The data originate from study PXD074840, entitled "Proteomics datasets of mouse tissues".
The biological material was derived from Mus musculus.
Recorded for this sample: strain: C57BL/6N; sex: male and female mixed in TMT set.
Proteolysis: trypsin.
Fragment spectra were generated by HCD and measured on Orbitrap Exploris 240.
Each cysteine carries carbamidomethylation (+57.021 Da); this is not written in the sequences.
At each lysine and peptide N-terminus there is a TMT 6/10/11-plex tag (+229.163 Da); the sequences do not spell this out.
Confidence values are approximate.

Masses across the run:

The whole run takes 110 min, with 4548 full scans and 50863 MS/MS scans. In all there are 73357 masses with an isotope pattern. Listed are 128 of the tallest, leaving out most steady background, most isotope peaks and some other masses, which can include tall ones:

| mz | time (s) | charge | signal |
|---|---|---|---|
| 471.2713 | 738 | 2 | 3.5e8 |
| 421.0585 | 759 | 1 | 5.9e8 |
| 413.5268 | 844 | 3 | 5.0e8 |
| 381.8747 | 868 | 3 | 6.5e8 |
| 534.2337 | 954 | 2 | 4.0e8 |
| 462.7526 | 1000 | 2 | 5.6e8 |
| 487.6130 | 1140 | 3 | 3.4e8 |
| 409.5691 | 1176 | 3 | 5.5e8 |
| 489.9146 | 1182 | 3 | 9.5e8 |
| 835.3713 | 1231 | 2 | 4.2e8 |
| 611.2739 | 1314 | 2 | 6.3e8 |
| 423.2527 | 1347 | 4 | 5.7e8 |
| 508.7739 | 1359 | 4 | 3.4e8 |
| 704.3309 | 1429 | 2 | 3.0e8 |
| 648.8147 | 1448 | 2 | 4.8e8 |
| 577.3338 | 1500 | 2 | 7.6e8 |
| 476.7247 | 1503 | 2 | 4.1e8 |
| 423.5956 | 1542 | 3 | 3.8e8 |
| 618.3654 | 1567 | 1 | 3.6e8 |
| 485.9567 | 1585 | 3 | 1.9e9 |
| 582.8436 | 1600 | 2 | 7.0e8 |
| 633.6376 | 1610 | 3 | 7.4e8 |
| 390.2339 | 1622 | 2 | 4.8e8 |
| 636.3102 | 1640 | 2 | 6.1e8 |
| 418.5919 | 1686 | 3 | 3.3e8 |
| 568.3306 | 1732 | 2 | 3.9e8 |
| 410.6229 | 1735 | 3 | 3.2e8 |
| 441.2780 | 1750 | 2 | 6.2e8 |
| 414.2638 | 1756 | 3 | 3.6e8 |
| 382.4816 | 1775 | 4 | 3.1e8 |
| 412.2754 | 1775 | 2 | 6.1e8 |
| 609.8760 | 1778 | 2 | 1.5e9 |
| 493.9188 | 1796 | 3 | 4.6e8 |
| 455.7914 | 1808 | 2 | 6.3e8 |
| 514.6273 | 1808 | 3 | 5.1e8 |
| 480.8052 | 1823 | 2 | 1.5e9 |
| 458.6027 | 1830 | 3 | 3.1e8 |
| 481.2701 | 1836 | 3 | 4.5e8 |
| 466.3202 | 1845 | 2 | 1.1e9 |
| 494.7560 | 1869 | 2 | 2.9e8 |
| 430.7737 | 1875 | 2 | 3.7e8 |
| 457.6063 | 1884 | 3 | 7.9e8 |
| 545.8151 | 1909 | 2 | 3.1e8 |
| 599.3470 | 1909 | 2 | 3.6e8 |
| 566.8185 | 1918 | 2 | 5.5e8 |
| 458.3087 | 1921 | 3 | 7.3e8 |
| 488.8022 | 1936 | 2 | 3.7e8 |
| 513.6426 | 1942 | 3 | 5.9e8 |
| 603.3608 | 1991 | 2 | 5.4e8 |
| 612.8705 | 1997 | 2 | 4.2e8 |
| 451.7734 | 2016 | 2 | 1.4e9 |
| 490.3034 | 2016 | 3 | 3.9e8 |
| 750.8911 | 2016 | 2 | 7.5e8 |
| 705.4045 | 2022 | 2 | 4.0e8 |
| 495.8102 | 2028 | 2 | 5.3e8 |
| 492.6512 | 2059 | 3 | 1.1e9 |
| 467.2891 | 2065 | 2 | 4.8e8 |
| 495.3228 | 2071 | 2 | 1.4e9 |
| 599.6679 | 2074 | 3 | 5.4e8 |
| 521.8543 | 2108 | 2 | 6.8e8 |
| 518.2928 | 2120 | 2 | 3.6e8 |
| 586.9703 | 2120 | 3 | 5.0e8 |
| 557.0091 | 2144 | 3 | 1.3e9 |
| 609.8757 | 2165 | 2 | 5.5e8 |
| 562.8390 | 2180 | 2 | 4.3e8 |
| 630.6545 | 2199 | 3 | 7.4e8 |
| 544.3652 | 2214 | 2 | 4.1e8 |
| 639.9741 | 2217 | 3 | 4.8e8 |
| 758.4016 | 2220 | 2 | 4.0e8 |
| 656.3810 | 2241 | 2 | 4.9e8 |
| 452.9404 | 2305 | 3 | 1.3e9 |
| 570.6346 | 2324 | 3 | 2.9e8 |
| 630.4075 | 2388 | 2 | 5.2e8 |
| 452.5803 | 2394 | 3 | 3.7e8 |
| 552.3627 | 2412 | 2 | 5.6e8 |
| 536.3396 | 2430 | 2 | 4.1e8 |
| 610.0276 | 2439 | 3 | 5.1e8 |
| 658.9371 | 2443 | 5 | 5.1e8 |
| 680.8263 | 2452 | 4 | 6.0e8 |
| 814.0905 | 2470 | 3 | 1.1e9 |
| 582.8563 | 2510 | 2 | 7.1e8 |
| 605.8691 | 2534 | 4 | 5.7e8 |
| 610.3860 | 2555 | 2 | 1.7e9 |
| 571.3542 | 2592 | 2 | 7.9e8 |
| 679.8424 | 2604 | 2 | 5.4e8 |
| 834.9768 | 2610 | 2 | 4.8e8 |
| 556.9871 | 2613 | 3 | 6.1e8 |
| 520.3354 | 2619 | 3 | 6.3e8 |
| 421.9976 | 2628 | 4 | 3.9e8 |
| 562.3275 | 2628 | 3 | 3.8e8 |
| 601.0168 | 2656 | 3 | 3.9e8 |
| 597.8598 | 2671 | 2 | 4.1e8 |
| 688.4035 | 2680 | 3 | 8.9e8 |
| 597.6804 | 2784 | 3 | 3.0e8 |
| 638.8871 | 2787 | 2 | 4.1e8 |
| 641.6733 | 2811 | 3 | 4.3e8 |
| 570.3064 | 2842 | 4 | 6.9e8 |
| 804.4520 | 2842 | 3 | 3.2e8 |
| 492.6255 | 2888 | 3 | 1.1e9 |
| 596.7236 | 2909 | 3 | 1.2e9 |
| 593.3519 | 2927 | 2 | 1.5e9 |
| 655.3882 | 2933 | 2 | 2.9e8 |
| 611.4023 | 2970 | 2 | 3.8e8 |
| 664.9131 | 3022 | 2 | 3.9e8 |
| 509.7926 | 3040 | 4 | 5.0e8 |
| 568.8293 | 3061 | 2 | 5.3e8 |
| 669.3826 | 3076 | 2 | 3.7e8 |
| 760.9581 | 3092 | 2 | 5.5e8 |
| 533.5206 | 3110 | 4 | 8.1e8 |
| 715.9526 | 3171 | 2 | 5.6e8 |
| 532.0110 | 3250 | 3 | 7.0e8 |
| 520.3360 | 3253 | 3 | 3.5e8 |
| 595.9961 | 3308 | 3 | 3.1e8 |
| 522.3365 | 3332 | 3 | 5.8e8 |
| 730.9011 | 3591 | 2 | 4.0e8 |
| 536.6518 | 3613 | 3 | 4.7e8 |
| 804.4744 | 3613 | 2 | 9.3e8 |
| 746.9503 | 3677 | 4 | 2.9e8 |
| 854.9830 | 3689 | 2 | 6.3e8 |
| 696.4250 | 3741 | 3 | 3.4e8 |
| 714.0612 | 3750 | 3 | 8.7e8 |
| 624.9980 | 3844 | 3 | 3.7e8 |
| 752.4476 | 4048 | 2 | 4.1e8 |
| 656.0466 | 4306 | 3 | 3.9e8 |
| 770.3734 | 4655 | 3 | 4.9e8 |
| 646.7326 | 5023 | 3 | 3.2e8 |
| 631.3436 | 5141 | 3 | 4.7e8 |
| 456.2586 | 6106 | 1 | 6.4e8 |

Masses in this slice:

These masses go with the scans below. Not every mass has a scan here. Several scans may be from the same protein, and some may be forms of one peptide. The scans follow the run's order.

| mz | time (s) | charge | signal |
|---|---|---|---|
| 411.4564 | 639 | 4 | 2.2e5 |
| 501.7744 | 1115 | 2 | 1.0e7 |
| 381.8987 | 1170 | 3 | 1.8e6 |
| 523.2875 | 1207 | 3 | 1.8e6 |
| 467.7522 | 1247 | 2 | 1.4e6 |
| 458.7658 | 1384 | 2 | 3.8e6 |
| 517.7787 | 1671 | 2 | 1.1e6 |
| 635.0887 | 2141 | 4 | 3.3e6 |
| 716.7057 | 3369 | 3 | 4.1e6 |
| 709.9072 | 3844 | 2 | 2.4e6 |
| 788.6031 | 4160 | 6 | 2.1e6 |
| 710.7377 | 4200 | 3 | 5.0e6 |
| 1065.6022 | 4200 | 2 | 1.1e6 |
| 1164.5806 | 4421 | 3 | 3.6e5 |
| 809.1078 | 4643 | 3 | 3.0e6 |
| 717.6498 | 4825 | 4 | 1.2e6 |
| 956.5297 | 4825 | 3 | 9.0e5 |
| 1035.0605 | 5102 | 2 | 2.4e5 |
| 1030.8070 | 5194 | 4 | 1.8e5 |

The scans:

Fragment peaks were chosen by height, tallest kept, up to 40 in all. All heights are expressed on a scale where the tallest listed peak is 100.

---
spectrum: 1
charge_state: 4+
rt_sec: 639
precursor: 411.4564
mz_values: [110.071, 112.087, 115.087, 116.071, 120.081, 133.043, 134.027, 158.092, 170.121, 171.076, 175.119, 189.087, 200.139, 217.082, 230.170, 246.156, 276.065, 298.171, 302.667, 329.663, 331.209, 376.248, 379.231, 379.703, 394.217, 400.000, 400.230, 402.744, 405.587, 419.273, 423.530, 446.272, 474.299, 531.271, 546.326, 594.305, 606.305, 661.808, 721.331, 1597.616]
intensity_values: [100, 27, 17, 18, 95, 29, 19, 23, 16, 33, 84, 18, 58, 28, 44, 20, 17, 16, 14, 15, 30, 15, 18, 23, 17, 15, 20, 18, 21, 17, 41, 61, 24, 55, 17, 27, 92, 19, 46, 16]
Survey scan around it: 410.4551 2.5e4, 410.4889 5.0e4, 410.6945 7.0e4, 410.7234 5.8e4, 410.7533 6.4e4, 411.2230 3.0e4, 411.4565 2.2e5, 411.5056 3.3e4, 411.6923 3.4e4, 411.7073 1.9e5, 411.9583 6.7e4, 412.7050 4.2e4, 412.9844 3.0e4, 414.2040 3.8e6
Annotated peaks: none
Potential peptides: no reliable match

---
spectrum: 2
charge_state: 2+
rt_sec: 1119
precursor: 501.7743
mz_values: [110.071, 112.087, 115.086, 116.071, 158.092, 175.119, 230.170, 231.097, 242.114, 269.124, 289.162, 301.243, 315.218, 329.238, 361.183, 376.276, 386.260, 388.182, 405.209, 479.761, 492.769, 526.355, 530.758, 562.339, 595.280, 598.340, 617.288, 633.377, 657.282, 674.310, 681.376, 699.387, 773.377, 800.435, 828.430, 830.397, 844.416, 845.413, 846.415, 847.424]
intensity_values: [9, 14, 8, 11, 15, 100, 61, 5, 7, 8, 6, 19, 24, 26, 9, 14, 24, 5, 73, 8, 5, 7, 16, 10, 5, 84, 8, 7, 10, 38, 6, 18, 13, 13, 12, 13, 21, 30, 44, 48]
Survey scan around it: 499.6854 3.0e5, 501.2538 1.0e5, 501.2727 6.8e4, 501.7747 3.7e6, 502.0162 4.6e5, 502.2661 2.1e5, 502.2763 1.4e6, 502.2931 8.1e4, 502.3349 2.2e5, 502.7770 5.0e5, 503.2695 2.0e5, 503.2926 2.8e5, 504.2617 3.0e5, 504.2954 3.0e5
Annotated peaks: [(175.119, "y1 +R"), (405.209, "y3 +TE"), (617.288, "y5 +PD"), (674.310, "y6 +G"), (329.238, "b1 +V"), (386.260, "b2 +G"), (598.340, "b4 +PD"), (699.387, "b5 +T"), (828.430, "b6 +E"), (158.092, "y1-NH3"), (388.182, "y3-NH3"), (657.282, "y6-NH3"), (681.376, "b5-H2O"), (301.243, "a1"), (800.435, "a6"), (492.769, "parent-H2O++"), (231.097, "internal-TE"), (112.087, "imm R-NH3"), (230.170, "tag ion")]
Potential peptides:
  VGPDTER 98%
Source protein: Ubiquitin-like modifier-activating enzyme 1 (Uba1, Q02053)

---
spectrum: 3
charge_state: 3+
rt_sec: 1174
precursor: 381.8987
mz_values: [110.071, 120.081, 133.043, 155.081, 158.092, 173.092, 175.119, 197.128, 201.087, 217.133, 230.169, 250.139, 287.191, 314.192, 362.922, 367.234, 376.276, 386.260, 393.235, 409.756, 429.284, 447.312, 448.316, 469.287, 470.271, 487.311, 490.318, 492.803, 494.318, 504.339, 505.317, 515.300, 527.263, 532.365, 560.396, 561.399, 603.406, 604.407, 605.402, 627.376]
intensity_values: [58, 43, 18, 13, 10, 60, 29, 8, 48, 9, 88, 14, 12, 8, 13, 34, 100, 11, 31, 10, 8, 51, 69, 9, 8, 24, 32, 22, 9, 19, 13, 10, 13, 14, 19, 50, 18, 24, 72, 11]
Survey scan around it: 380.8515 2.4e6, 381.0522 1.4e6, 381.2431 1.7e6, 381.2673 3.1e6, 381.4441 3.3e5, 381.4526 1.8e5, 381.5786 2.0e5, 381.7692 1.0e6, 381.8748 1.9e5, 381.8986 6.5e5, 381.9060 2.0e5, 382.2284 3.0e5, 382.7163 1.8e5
Annotated peaks: none
Potential peptides: none found

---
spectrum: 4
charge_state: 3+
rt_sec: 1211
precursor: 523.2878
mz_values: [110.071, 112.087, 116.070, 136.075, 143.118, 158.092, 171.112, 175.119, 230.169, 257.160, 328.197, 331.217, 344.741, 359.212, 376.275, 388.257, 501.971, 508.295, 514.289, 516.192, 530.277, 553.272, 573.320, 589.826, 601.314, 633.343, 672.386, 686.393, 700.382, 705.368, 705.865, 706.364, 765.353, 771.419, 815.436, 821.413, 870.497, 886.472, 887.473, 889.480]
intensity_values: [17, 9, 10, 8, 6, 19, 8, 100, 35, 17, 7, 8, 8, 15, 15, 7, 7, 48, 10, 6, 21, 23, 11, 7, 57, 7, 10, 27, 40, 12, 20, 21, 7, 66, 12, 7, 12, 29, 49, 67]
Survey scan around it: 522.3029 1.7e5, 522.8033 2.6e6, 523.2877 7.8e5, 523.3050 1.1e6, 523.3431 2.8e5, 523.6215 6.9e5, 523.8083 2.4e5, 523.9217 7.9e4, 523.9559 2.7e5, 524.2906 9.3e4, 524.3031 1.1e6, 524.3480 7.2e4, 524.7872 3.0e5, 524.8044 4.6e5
Annotated peaks: [(175.119, "y1 +R"), (553.272, "y4 +YSQ"), (765.353, "y6 +PD"), (508.295, "b5++"), (589.826, "b6++ +Y"), (633.343, "b7++ +S"), (158.092, "y1-NH3"), (112.087, "imm R-NH3"), (136.075, "imm Y"), (230.169, "tag ion")]
Potential peptides:
  KESPDYSQR 99%
Source protein: Cysteine sulfinic acid decarboxylase (Csad, Q9DBE0)

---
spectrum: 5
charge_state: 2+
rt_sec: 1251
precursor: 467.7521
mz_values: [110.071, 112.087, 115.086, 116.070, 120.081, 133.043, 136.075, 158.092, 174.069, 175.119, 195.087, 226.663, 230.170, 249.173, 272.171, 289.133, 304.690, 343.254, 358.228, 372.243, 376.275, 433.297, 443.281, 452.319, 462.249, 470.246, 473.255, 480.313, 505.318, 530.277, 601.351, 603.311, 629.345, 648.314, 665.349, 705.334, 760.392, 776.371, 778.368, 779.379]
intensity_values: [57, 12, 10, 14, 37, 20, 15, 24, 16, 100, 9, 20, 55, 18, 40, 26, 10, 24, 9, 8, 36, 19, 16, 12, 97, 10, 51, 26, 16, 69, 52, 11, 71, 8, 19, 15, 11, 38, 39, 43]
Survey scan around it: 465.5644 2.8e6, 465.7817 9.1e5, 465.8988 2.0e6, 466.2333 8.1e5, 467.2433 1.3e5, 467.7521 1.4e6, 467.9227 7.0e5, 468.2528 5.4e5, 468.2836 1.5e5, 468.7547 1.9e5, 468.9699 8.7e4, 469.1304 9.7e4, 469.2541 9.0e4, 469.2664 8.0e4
Annotated peaks: [(175.119, "y1 +R"), (462.249, "y4 +GVM"), (648.314, "y6 +AD"), (358.228, "b2 +GA"), (473.255, "b3 +D"), (530.277, "b4 +G"), (629.345, "b5 +V"), (760.392, "b6 +M"), (158.092, "y1-NH3"), (289.133, "y2-NH3"), (601.351, "a5"), (112.087, "imm R-NH3"), (230.170, "tag ion")]
Potential peptides:
  GADGVMR 99%
Source protein: Phosphatidylinositol-binding clathrin assembly protein (Picalm, Q7M6Y3) (or a close relative)

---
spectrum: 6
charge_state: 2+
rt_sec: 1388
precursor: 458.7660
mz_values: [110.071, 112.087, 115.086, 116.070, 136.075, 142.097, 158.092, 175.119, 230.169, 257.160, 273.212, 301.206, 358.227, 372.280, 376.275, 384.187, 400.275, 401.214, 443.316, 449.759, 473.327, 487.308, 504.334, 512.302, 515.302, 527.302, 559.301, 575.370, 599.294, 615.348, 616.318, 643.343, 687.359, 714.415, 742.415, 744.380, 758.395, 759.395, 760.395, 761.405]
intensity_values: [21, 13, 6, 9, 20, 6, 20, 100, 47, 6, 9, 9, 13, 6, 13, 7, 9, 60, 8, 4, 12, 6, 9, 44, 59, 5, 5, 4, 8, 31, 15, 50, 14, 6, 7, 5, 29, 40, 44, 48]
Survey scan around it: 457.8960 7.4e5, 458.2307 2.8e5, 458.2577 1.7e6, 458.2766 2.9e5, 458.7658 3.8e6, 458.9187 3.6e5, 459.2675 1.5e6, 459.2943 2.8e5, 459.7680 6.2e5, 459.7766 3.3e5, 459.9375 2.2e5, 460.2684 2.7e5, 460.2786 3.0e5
Annotated peaks: [(175.119, "y1 +R"), (559.301, "y5"), (616.318, "y6 +G"), (301.206, "b1 +A"), (358.227, "b2 +G"), (512.302, "b4 +PG"), (643.343, "b5 +M"), (742.415, "b6 +V"), (158.092, "y1-NH3"), (257.160, "y2-NH3"), (599.294, "y6-NH3"), (273.212, "a1"), (615.348, "a5"), (714.415, "a6"), (449.759, "parent-H2O++"), (112.087, "imm R-NH3"), (230.169, "tag ion")]
Potential peptides:
  AGPGMVR 98%
Source protein: Microtubule-associated protein RP/EB family member 1 (Mapre1, Q61166)

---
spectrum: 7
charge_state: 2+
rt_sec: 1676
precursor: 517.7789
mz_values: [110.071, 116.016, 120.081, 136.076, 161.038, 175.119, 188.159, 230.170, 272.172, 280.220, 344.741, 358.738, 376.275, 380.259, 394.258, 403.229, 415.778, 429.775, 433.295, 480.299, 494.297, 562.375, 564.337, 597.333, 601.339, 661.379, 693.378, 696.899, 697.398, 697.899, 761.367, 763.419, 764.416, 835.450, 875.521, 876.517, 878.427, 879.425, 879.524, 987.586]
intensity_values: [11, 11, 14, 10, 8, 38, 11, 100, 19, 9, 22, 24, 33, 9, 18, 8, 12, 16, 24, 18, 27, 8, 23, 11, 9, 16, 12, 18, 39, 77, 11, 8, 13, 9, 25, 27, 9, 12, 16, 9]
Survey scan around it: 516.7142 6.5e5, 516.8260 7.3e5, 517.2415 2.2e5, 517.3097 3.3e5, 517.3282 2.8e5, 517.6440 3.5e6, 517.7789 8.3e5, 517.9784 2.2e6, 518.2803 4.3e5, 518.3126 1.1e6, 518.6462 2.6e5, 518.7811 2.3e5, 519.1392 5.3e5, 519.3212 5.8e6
Annotated peaks: [(175.119, "y1 +R"), (230.170, "tag ion")]
Potential peptides:
  LEAEGMR 60%
  MSSPEVR 5%
Source protein: Snf2-related CREBBP activator protein (Srcap, A0A087WQ44), if the peptide is right

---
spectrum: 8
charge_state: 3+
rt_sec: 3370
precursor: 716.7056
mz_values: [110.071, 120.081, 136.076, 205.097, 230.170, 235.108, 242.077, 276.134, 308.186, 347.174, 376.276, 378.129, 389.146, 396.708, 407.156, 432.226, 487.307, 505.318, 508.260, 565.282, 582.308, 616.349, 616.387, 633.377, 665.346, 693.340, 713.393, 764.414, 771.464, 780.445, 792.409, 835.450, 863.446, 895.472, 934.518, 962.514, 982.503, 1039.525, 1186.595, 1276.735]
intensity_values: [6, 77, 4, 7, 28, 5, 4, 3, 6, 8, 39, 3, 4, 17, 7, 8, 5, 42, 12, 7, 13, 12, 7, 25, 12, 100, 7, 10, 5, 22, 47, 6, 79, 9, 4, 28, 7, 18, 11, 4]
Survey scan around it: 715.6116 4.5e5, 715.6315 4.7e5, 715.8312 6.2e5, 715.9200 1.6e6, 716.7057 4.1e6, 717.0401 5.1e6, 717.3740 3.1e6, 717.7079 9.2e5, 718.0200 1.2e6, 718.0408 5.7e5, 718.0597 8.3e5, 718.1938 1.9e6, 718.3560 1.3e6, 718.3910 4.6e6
Annotated peaks: [(376.276, "y1 +K"), (505.318, "y2 +E"), (633.377, "y3 +Q"), (780.445, "y4 +F"), (895.472, "y5 +D"), (982.503, "y6 +S"), (1039.525, "y7 +G"), (1186.595, "y8 +F"), (508.260, "b2 +YD"), (565.282, "b3 +G"), (693.340, "b4 +Q"), (792.409, "b5 +V"), (863.446, "b6 +A"), (962.514, "b7 +V"), (487.307, "y2-H2O"), (616.349, "y3-NH3"), (308.186, "y3-H2O++"), (665.346, "a4"), (764.414, "a5"), (835.450, "a6"), (934.518, "a7"), (205.097, "internal-FG"), (276.134, "internal-FQ"), (407.156, "internal-FGSD"), (120.081, "imm F"), (136.076, "imm Y"), (230.170, "tag ion")]
Potential peptides:
  YDGQVAVFGSDFQEK 99%
Source protein: Ubiquitin-like modifier-activating enzyme 1 (Uba1, Q02053)

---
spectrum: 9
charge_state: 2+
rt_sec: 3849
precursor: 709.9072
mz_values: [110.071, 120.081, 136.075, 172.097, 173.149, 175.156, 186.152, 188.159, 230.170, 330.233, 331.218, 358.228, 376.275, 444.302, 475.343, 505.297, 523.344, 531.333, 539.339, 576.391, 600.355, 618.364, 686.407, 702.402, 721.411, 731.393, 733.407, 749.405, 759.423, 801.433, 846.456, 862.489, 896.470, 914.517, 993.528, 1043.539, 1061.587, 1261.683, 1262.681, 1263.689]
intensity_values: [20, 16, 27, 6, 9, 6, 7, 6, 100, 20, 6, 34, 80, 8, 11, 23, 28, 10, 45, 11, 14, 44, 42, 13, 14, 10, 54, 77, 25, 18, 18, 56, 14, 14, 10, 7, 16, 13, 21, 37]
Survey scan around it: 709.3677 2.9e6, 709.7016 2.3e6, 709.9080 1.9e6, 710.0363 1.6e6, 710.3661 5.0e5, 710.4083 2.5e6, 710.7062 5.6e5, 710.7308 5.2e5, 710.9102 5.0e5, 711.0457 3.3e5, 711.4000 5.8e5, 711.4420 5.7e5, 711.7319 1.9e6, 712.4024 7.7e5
Annotated peaks: [(376.275, "y1 +K"), (523.344, "y2 +F"), (686.407, "y3 +Y"), (801.433, "y4 +D"), (914.517, "y5 +L"), (1061.587, "y6 +F"), (358.228, "b1 +Q"), (505.297, "b2 +F"), (733.407, "b4 +LD"), (896.470, "b5 +Y"), (1043.539, "b6 +F"), (330.233, "a1"), (120.081, "imm F"), (136.075, "imm Y"), (230.170, "tag ion")]
Potential peptides:
  QFLDYFK 99%
Source protein: Ubiquitin-like modifier-activating enzyme 1 (Uba1, Q02053) (or a close relative)
Probably co-isolated: TLSSMIMADTSGYYK/3 at m/z 709.37, with b2 444.302, b3 531.333, y2 539.339, b4 618.364, y3 702.402, b5 749.405, y4 759.423, y5 846.456, b6 862.489, b7 993.528

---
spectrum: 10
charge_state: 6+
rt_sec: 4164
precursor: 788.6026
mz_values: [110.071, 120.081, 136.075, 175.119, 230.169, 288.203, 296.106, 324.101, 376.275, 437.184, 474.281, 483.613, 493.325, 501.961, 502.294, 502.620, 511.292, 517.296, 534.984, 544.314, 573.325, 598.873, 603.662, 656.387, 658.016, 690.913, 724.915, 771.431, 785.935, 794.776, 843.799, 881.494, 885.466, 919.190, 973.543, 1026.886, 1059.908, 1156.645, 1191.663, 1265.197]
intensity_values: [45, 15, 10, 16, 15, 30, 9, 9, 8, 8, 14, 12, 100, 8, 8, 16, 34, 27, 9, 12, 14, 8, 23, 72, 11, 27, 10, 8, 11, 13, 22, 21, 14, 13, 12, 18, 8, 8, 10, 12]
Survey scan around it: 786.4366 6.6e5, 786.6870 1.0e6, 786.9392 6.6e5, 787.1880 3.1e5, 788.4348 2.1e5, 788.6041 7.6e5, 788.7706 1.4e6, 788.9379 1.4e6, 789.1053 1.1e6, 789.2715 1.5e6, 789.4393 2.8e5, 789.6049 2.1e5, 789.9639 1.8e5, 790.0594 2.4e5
Annotated peaks: [(175.119, "y1 +R"), (288.203, "y2 +L"), (885.466, "y7"), (690.913, "y11++"), (1191.663, "y18++"), (794.776, "y18+++"), (1265.197, "y19++ +F"), (843.799, "y19+++"), (881.494, "y20+++ +L"), (919.190, "y21+++ +L"), (973.543, "y22+++ +Y"), (1026.886, "y23+++ +C"), (1059.908, "y24+++ +V"), (493.325, "b5++"), (598.873, "b7++ +PN"), (656.387, "b8++ +D"), (724.915, "b9++ +H"), (483.613, "b9+++"), (517.296, "b10+++ +T"), (603.662, "b12+++ +VC"), (658.016, "b13+++ +Y"), (296.106, "internal-CY-CO"), (324.101, "internal-CY"), (437.184, "internal-CYL"), (110.071, "imm H"), (120.081, "imm F"), (136.075, "imm Y"), (230.169, "tag ion")]
Potential peptides:
  AVLKDPNDHTVCYLLFANQSEKDILLRPELEELR 90%
Source protein: NADH-cytochrome b5 reductase 3 (Cyb5r3, Q9DCN2)

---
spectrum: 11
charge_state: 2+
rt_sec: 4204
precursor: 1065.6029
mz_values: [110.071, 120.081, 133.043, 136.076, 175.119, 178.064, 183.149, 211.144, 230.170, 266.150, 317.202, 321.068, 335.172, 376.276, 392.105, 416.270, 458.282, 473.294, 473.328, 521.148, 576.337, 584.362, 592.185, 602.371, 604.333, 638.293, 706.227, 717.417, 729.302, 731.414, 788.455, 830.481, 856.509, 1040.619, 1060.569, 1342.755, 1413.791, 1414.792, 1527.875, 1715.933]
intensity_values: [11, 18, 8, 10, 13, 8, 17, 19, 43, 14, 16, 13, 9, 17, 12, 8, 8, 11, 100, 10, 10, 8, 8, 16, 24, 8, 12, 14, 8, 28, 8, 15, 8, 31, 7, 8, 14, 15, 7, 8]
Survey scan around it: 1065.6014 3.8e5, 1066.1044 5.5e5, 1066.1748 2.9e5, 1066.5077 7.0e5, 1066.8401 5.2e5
Annotated peaks: [(175.119, "y1 +R"), (856.509, "y7"), (1342.755, "y13"), (1413.791, "y14 +A"), (317.202, "b1 +S"), (416.270, "b2 +V"), (473.294, "b3 +G"), (604.333, "b4 +M"), (717.417, "b5 +I"), (788.455, "b6 +A"), (1060.569, "b10"), (576.337, "a4"), (230.170, "tag ion"), (1414.792, "y14 iso1")]
Potential peptides:
  SVGMIAGGTGITPMLQVIR 99%
Source protein: NADH-cytochrome b5 reductase 3 (Cyb5r3, Q9DCN2)

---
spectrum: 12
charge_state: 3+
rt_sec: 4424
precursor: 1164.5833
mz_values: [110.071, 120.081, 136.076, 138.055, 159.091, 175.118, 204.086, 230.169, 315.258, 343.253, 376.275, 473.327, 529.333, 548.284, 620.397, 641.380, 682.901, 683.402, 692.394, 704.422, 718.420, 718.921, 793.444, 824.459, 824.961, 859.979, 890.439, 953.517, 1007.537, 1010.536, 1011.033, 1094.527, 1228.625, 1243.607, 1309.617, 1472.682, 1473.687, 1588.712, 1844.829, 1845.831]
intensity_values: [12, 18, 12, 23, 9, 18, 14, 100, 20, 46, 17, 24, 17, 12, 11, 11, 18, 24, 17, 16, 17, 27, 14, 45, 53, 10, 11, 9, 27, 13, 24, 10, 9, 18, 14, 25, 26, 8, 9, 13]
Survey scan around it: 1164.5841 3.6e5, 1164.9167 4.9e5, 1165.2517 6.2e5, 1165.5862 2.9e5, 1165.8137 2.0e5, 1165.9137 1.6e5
Annotated peaks: [(175.118, "y1 +R"), (548.284, "y4 +EMI"), (890.439, "y7 +VNE"), (1094.527, "y9 +GF"), (1309.617, "y11 +SQ"), (1472.682, "y12 +Y"), (1844.829, "y15 +AWD"), (343.253, "b1 +L"), (529.333, "b2 +W"), (692.394, "b3 +Y"), (793.444, "b4 +T"), (1007.537, "b6 +VD"), (682.901, "b7++ +K"), (718.420, "b8++ +A"), (824.459, "b10++ +PD"), (859.979, "b11++ +A"), (1010.536, "b13++ +WD"), (1473.687, "y23-NH3++"), (315.258, "a1"), (641.380, "internal-DKAP"), (120.081, "imm F"), (136.076, "imm Y"), (159.091, "imm W"), (230.169, "tag ion"), (683.402, "b7++ iso1"), (718.921, "b8++ iso1"), (824.961, "b10++ iso1"), (1011.033, "b13++ iso1"), (1845.831, "y15 iso1")]
Potential peptides:
  LWYTVDKAPDAWDYSQGFVNEEMIR 99%
Source protein: NADH-cytochrome b5 reductase 3 (Cyb5r3, Q9DCN2)

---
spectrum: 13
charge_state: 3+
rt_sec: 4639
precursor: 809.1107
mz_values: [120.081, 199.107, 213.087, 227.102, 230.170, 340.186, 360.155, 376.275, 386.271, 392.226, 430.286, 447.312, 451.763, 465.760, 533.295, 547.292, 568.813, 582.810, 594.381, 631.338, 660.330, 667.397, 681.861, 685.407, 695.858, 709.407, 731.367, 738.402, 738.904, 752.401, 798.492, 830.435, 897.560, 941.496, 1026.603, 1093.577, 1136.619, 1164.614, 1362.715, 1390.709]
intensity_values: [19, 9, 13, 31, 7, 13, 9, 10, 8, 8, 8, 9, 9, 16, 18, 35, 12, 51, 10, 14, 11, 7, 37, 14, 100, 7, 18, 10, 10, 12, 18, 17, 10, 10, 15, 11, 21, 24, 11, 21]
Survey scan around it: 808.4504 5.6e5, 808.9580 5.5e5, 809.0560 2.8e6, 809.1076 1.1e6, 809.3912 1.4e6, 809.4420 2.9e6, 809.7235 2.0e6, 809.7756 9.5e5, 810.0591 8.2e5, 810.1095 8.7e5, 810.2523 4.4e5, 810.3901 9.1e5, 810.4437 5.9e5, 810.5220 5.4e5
Annotated peaks: [(376.275, "y1 +K"), (447.312, "y2 +A"), (594.381, "y3 +F"), (709.407, "y4 +D"), (941.496, "y6 +MT"), (430.286, "b2 +SL"), (685.407, "b5 +PAS"), (798.492, "b6 +L"), (897.560, "b7 +V"), (1026.603, "b8 +E"), (667.397, "b5-H2O"), (120.081, "imm F"), (230.170, "tag ion")]
Potential peptides:
  SLPASLVEPDFVMTDFAK 99%
Source protein: Ubiquitin-like modifier-activating enzyme 1 (Uba1, Q02053)

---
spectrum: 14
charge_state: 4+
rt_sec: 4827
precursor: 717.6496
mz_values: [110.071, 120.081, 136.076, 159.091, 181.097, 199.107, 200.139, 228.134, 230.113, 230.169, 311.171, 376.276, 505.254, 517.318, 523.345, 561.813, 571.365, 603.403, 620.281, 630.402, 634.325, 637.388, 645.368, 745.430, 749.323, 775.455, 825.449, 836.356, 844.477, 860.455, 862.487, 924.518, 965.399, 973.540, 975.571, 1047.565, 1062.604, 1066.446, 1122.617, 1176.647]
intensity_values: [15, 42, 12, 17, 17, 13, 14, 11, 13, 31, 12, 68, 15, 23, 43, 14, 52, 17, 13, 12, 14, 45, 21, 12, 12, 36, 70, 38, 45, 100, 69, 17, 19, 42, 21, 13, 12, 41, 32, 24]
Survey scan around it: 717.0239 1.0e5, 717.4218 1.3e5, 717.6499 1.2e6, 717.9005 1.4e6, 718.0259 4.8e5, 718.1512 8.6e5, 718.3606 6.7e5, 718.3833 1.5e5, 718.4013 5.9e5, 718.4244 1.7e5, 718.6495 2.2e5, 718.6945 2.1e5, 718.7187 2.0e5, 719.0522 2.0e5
Annotated peaks: [(376.276, "y1 +K"), (523.345, "y2 +F"), (637.388, "y3 +N"), (825.449, "y5 +GM"), (924.518, "y6 +V"), (1122.617, "y8 +PT"), (561.813, "y8++"), (571.365, "b3 +LLD"), (775.455, "b5 +FG"), (862.487, "b6 +S"), (975.571, "b7 +L"), (1062.604, "b8 +S"), (1176.647, "b9 +N"), (844.477, "b6-H2O"), (181.097, "internal-PT-H2O"), (199.107, "internal-PT"), (200.139, "internal-NL-CO"), (228.134, "internal-NL"), (230.113, "internal-TQ"), (120.081, "imm F"), (230.169, "tag ion")]
Potential peptides:
  LLDFGSLSNLQVTQPTVGMNFK 99%
Source protein: Small ribosomal subunit protein eS17 (Rps17, P63276)
Probably co-isolated: SSLLDDLLTESEDMAQR/3 at m/z 718.03, with y4 505.254, b3 517.318, y5 620.281, b4 630.402, b5 745.430, y6 749.323, y7 836.356, b6 860.455, y8 965.399, b7 973.540, y9 1066.446

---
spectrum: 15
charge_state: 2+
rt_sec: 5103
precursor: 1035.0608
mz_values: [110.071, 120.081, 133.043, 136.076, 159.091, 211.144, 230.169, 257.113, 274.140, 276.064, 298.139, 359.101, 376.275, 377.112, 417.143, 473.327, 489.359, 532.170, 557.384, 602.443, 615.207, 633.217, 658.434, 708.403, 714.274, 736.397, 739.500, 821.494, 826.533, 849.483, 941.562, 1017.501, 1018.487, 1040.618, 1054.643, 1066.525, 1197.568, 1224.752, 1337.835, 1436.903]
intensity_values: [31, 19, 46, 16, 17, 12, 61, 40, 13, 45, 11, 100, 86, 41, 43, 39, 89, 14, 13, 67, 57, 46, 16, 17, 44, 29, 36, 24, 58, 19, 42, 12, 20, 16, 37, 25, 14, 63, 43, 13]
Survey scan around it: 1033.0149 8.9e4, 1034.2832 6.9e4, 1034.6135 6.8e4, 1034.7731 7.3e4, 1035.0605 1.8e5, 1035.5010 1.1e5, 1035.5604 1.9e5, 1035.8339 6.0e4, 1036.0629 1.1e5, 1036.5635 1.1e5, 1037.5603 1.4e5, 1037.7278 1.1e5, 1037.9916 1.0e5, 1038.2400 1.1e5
Annotated peaks: none
Potential peptides: unassigned

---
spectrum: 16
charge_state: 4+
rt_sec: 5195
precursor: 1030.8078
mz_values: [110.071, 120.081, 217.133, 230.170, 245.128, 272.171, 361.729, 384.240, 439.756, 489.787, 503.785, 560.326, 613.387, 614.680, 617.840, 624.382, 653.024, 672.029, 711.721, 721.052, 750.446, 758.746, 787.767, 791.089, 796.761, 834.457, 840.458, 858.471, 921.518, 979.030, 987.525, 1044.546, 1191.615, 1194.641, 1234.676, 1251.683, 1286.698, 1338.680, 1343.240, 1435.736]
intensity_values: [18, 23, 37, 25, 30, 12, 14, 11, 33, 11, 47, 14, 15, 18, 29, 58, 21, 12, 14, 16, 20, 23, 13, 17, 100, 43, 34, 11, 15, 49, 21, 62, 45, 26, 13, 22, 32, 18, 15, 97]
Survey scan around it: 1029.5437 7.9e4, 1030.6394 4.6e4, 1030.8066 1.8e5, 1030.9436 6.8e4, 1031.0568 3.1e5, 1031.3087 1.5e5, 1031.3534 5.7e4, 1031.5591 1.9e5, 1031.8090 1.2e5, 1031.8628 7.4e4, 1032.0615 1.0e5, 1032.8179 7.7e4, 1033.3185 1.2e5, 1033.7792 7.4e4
Annotated peaks: [(272.171, "y2 +PR"), (624.382, "y6"), (840.458, "y8 +SE"), (987.525, "y9 +F"), (1044.546, "y10 +G"), (1191.615, "y11 +F"), (1338.680, "y12 +F"), (1435.736, "y13 +P"), (613.387, "b4"), (750.446, "b5 +H"), (439.756, "b6++ +Q"), (503.785, "b7++ +Q"), (560.326, "b8++ +L"), (1234.676, "b9 +D"), (617.840, "b9++"), (921.518, "b12++ +SYK"), (614.680, "b12+++"), (979.030, "b13++ +N(+0.98)"), (653.024, "b13+++"), (672.029, "b14+++ +G"), (721.052, "b15+++ +F"), (758.746, "b16+++ +L"), (1194.641, "b17++ +N"), (796.761, "b17+++"), (834.457, "b18+++ +L"), (1286.698, "b19++ +A"), (1343.240, "b20++ +L"), (217.133, "internal-PF-CO"), (245.128, "internal-PF"), (110.071, "imm H"), (120.081, "imm F"), (230.170, "tag ion")]
Potential peptides:
  VVQGHQQLDSYKN(+0.98)GFLNLALPFFGFSEPLAAPR 95%
Source protein: Ubiquitin-like modifier-activating enzyme 1 (Uba1, Q02053)

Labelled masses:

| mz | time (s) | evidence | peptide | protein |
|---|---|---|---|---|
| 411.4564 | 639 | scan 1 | unlabelled | - |
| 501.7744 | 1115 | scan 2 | VGPDTER | Uba1 |
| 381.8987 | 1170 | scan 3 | unlabelled | - |
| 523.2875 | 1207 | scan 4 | KESPDYSQR | Csad |
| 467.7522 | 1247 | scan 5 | GADGVMR | Picalm (or a close relative) |
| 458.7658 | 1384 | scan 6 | AGPGMVR | Mapre1 |
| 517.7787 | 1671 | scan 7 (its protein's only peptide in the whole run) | LEAEGMR (uncertain) | Srcap, if the peptide is right (rests on one peptide) |
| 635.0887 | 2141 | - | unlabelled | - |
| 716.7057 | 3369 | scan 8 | YDGQVAVFGSDFQEK | Uba1 |
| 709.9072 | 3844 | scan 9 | QFLDYFK | Uba1 (or a close relative) |
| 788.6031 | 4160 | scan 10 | AVLKDPNDHTVCYLLFANQSEKDILLRPELEELR | Cyb5r3 |
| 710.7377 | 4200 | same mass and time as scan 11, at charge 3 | SVGMIAGGTGITPMLQVIR | Cyb5r3 |
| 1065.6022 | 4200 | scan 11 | SVGMIAGGTGITPMLQVIR | Cyb5r3 |
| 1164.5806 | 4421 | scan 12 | LWYTVDKAPDAWDYSQGFVNEEMIR | Cyb5r3 |
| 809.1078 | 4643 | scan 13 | SLPASLVEPDFVMTDFAK | Uba1 |
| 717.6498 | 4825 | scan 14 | LLDFGSLSNLQVTQPTVGMNFK | Rps17 |
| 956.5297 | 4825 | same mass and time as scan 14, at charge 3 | LLDFGSLSNLQVTQPTVGMNFK | Rps17 |
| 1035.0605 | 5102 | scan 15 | unlabelled | - |
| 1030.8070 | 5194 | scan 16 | VVQGHQQLDSYKN(+0.98)GFLNLALPFFGFSEPLAAPR | Uba1 |

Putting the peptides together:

- Scans 2, 8, 9, 13 and 16: 5 peptides of Ubiquitin-like modifier-activating enzyme 1 (Uba1, Q02053). These scans cover residues 305-322, 451-465, 552-558, 912-944 and 974-980 of its 1058 residues. 1 of the peptides could also come from a close relative.
- Scans 10, 11 and 12: 3 peptides of NADH-cytochrome b5 reductase 3 (Cyb5r3, Q9DCN2). These scans cover residues 174-226 and 235-259 of its 301 residues.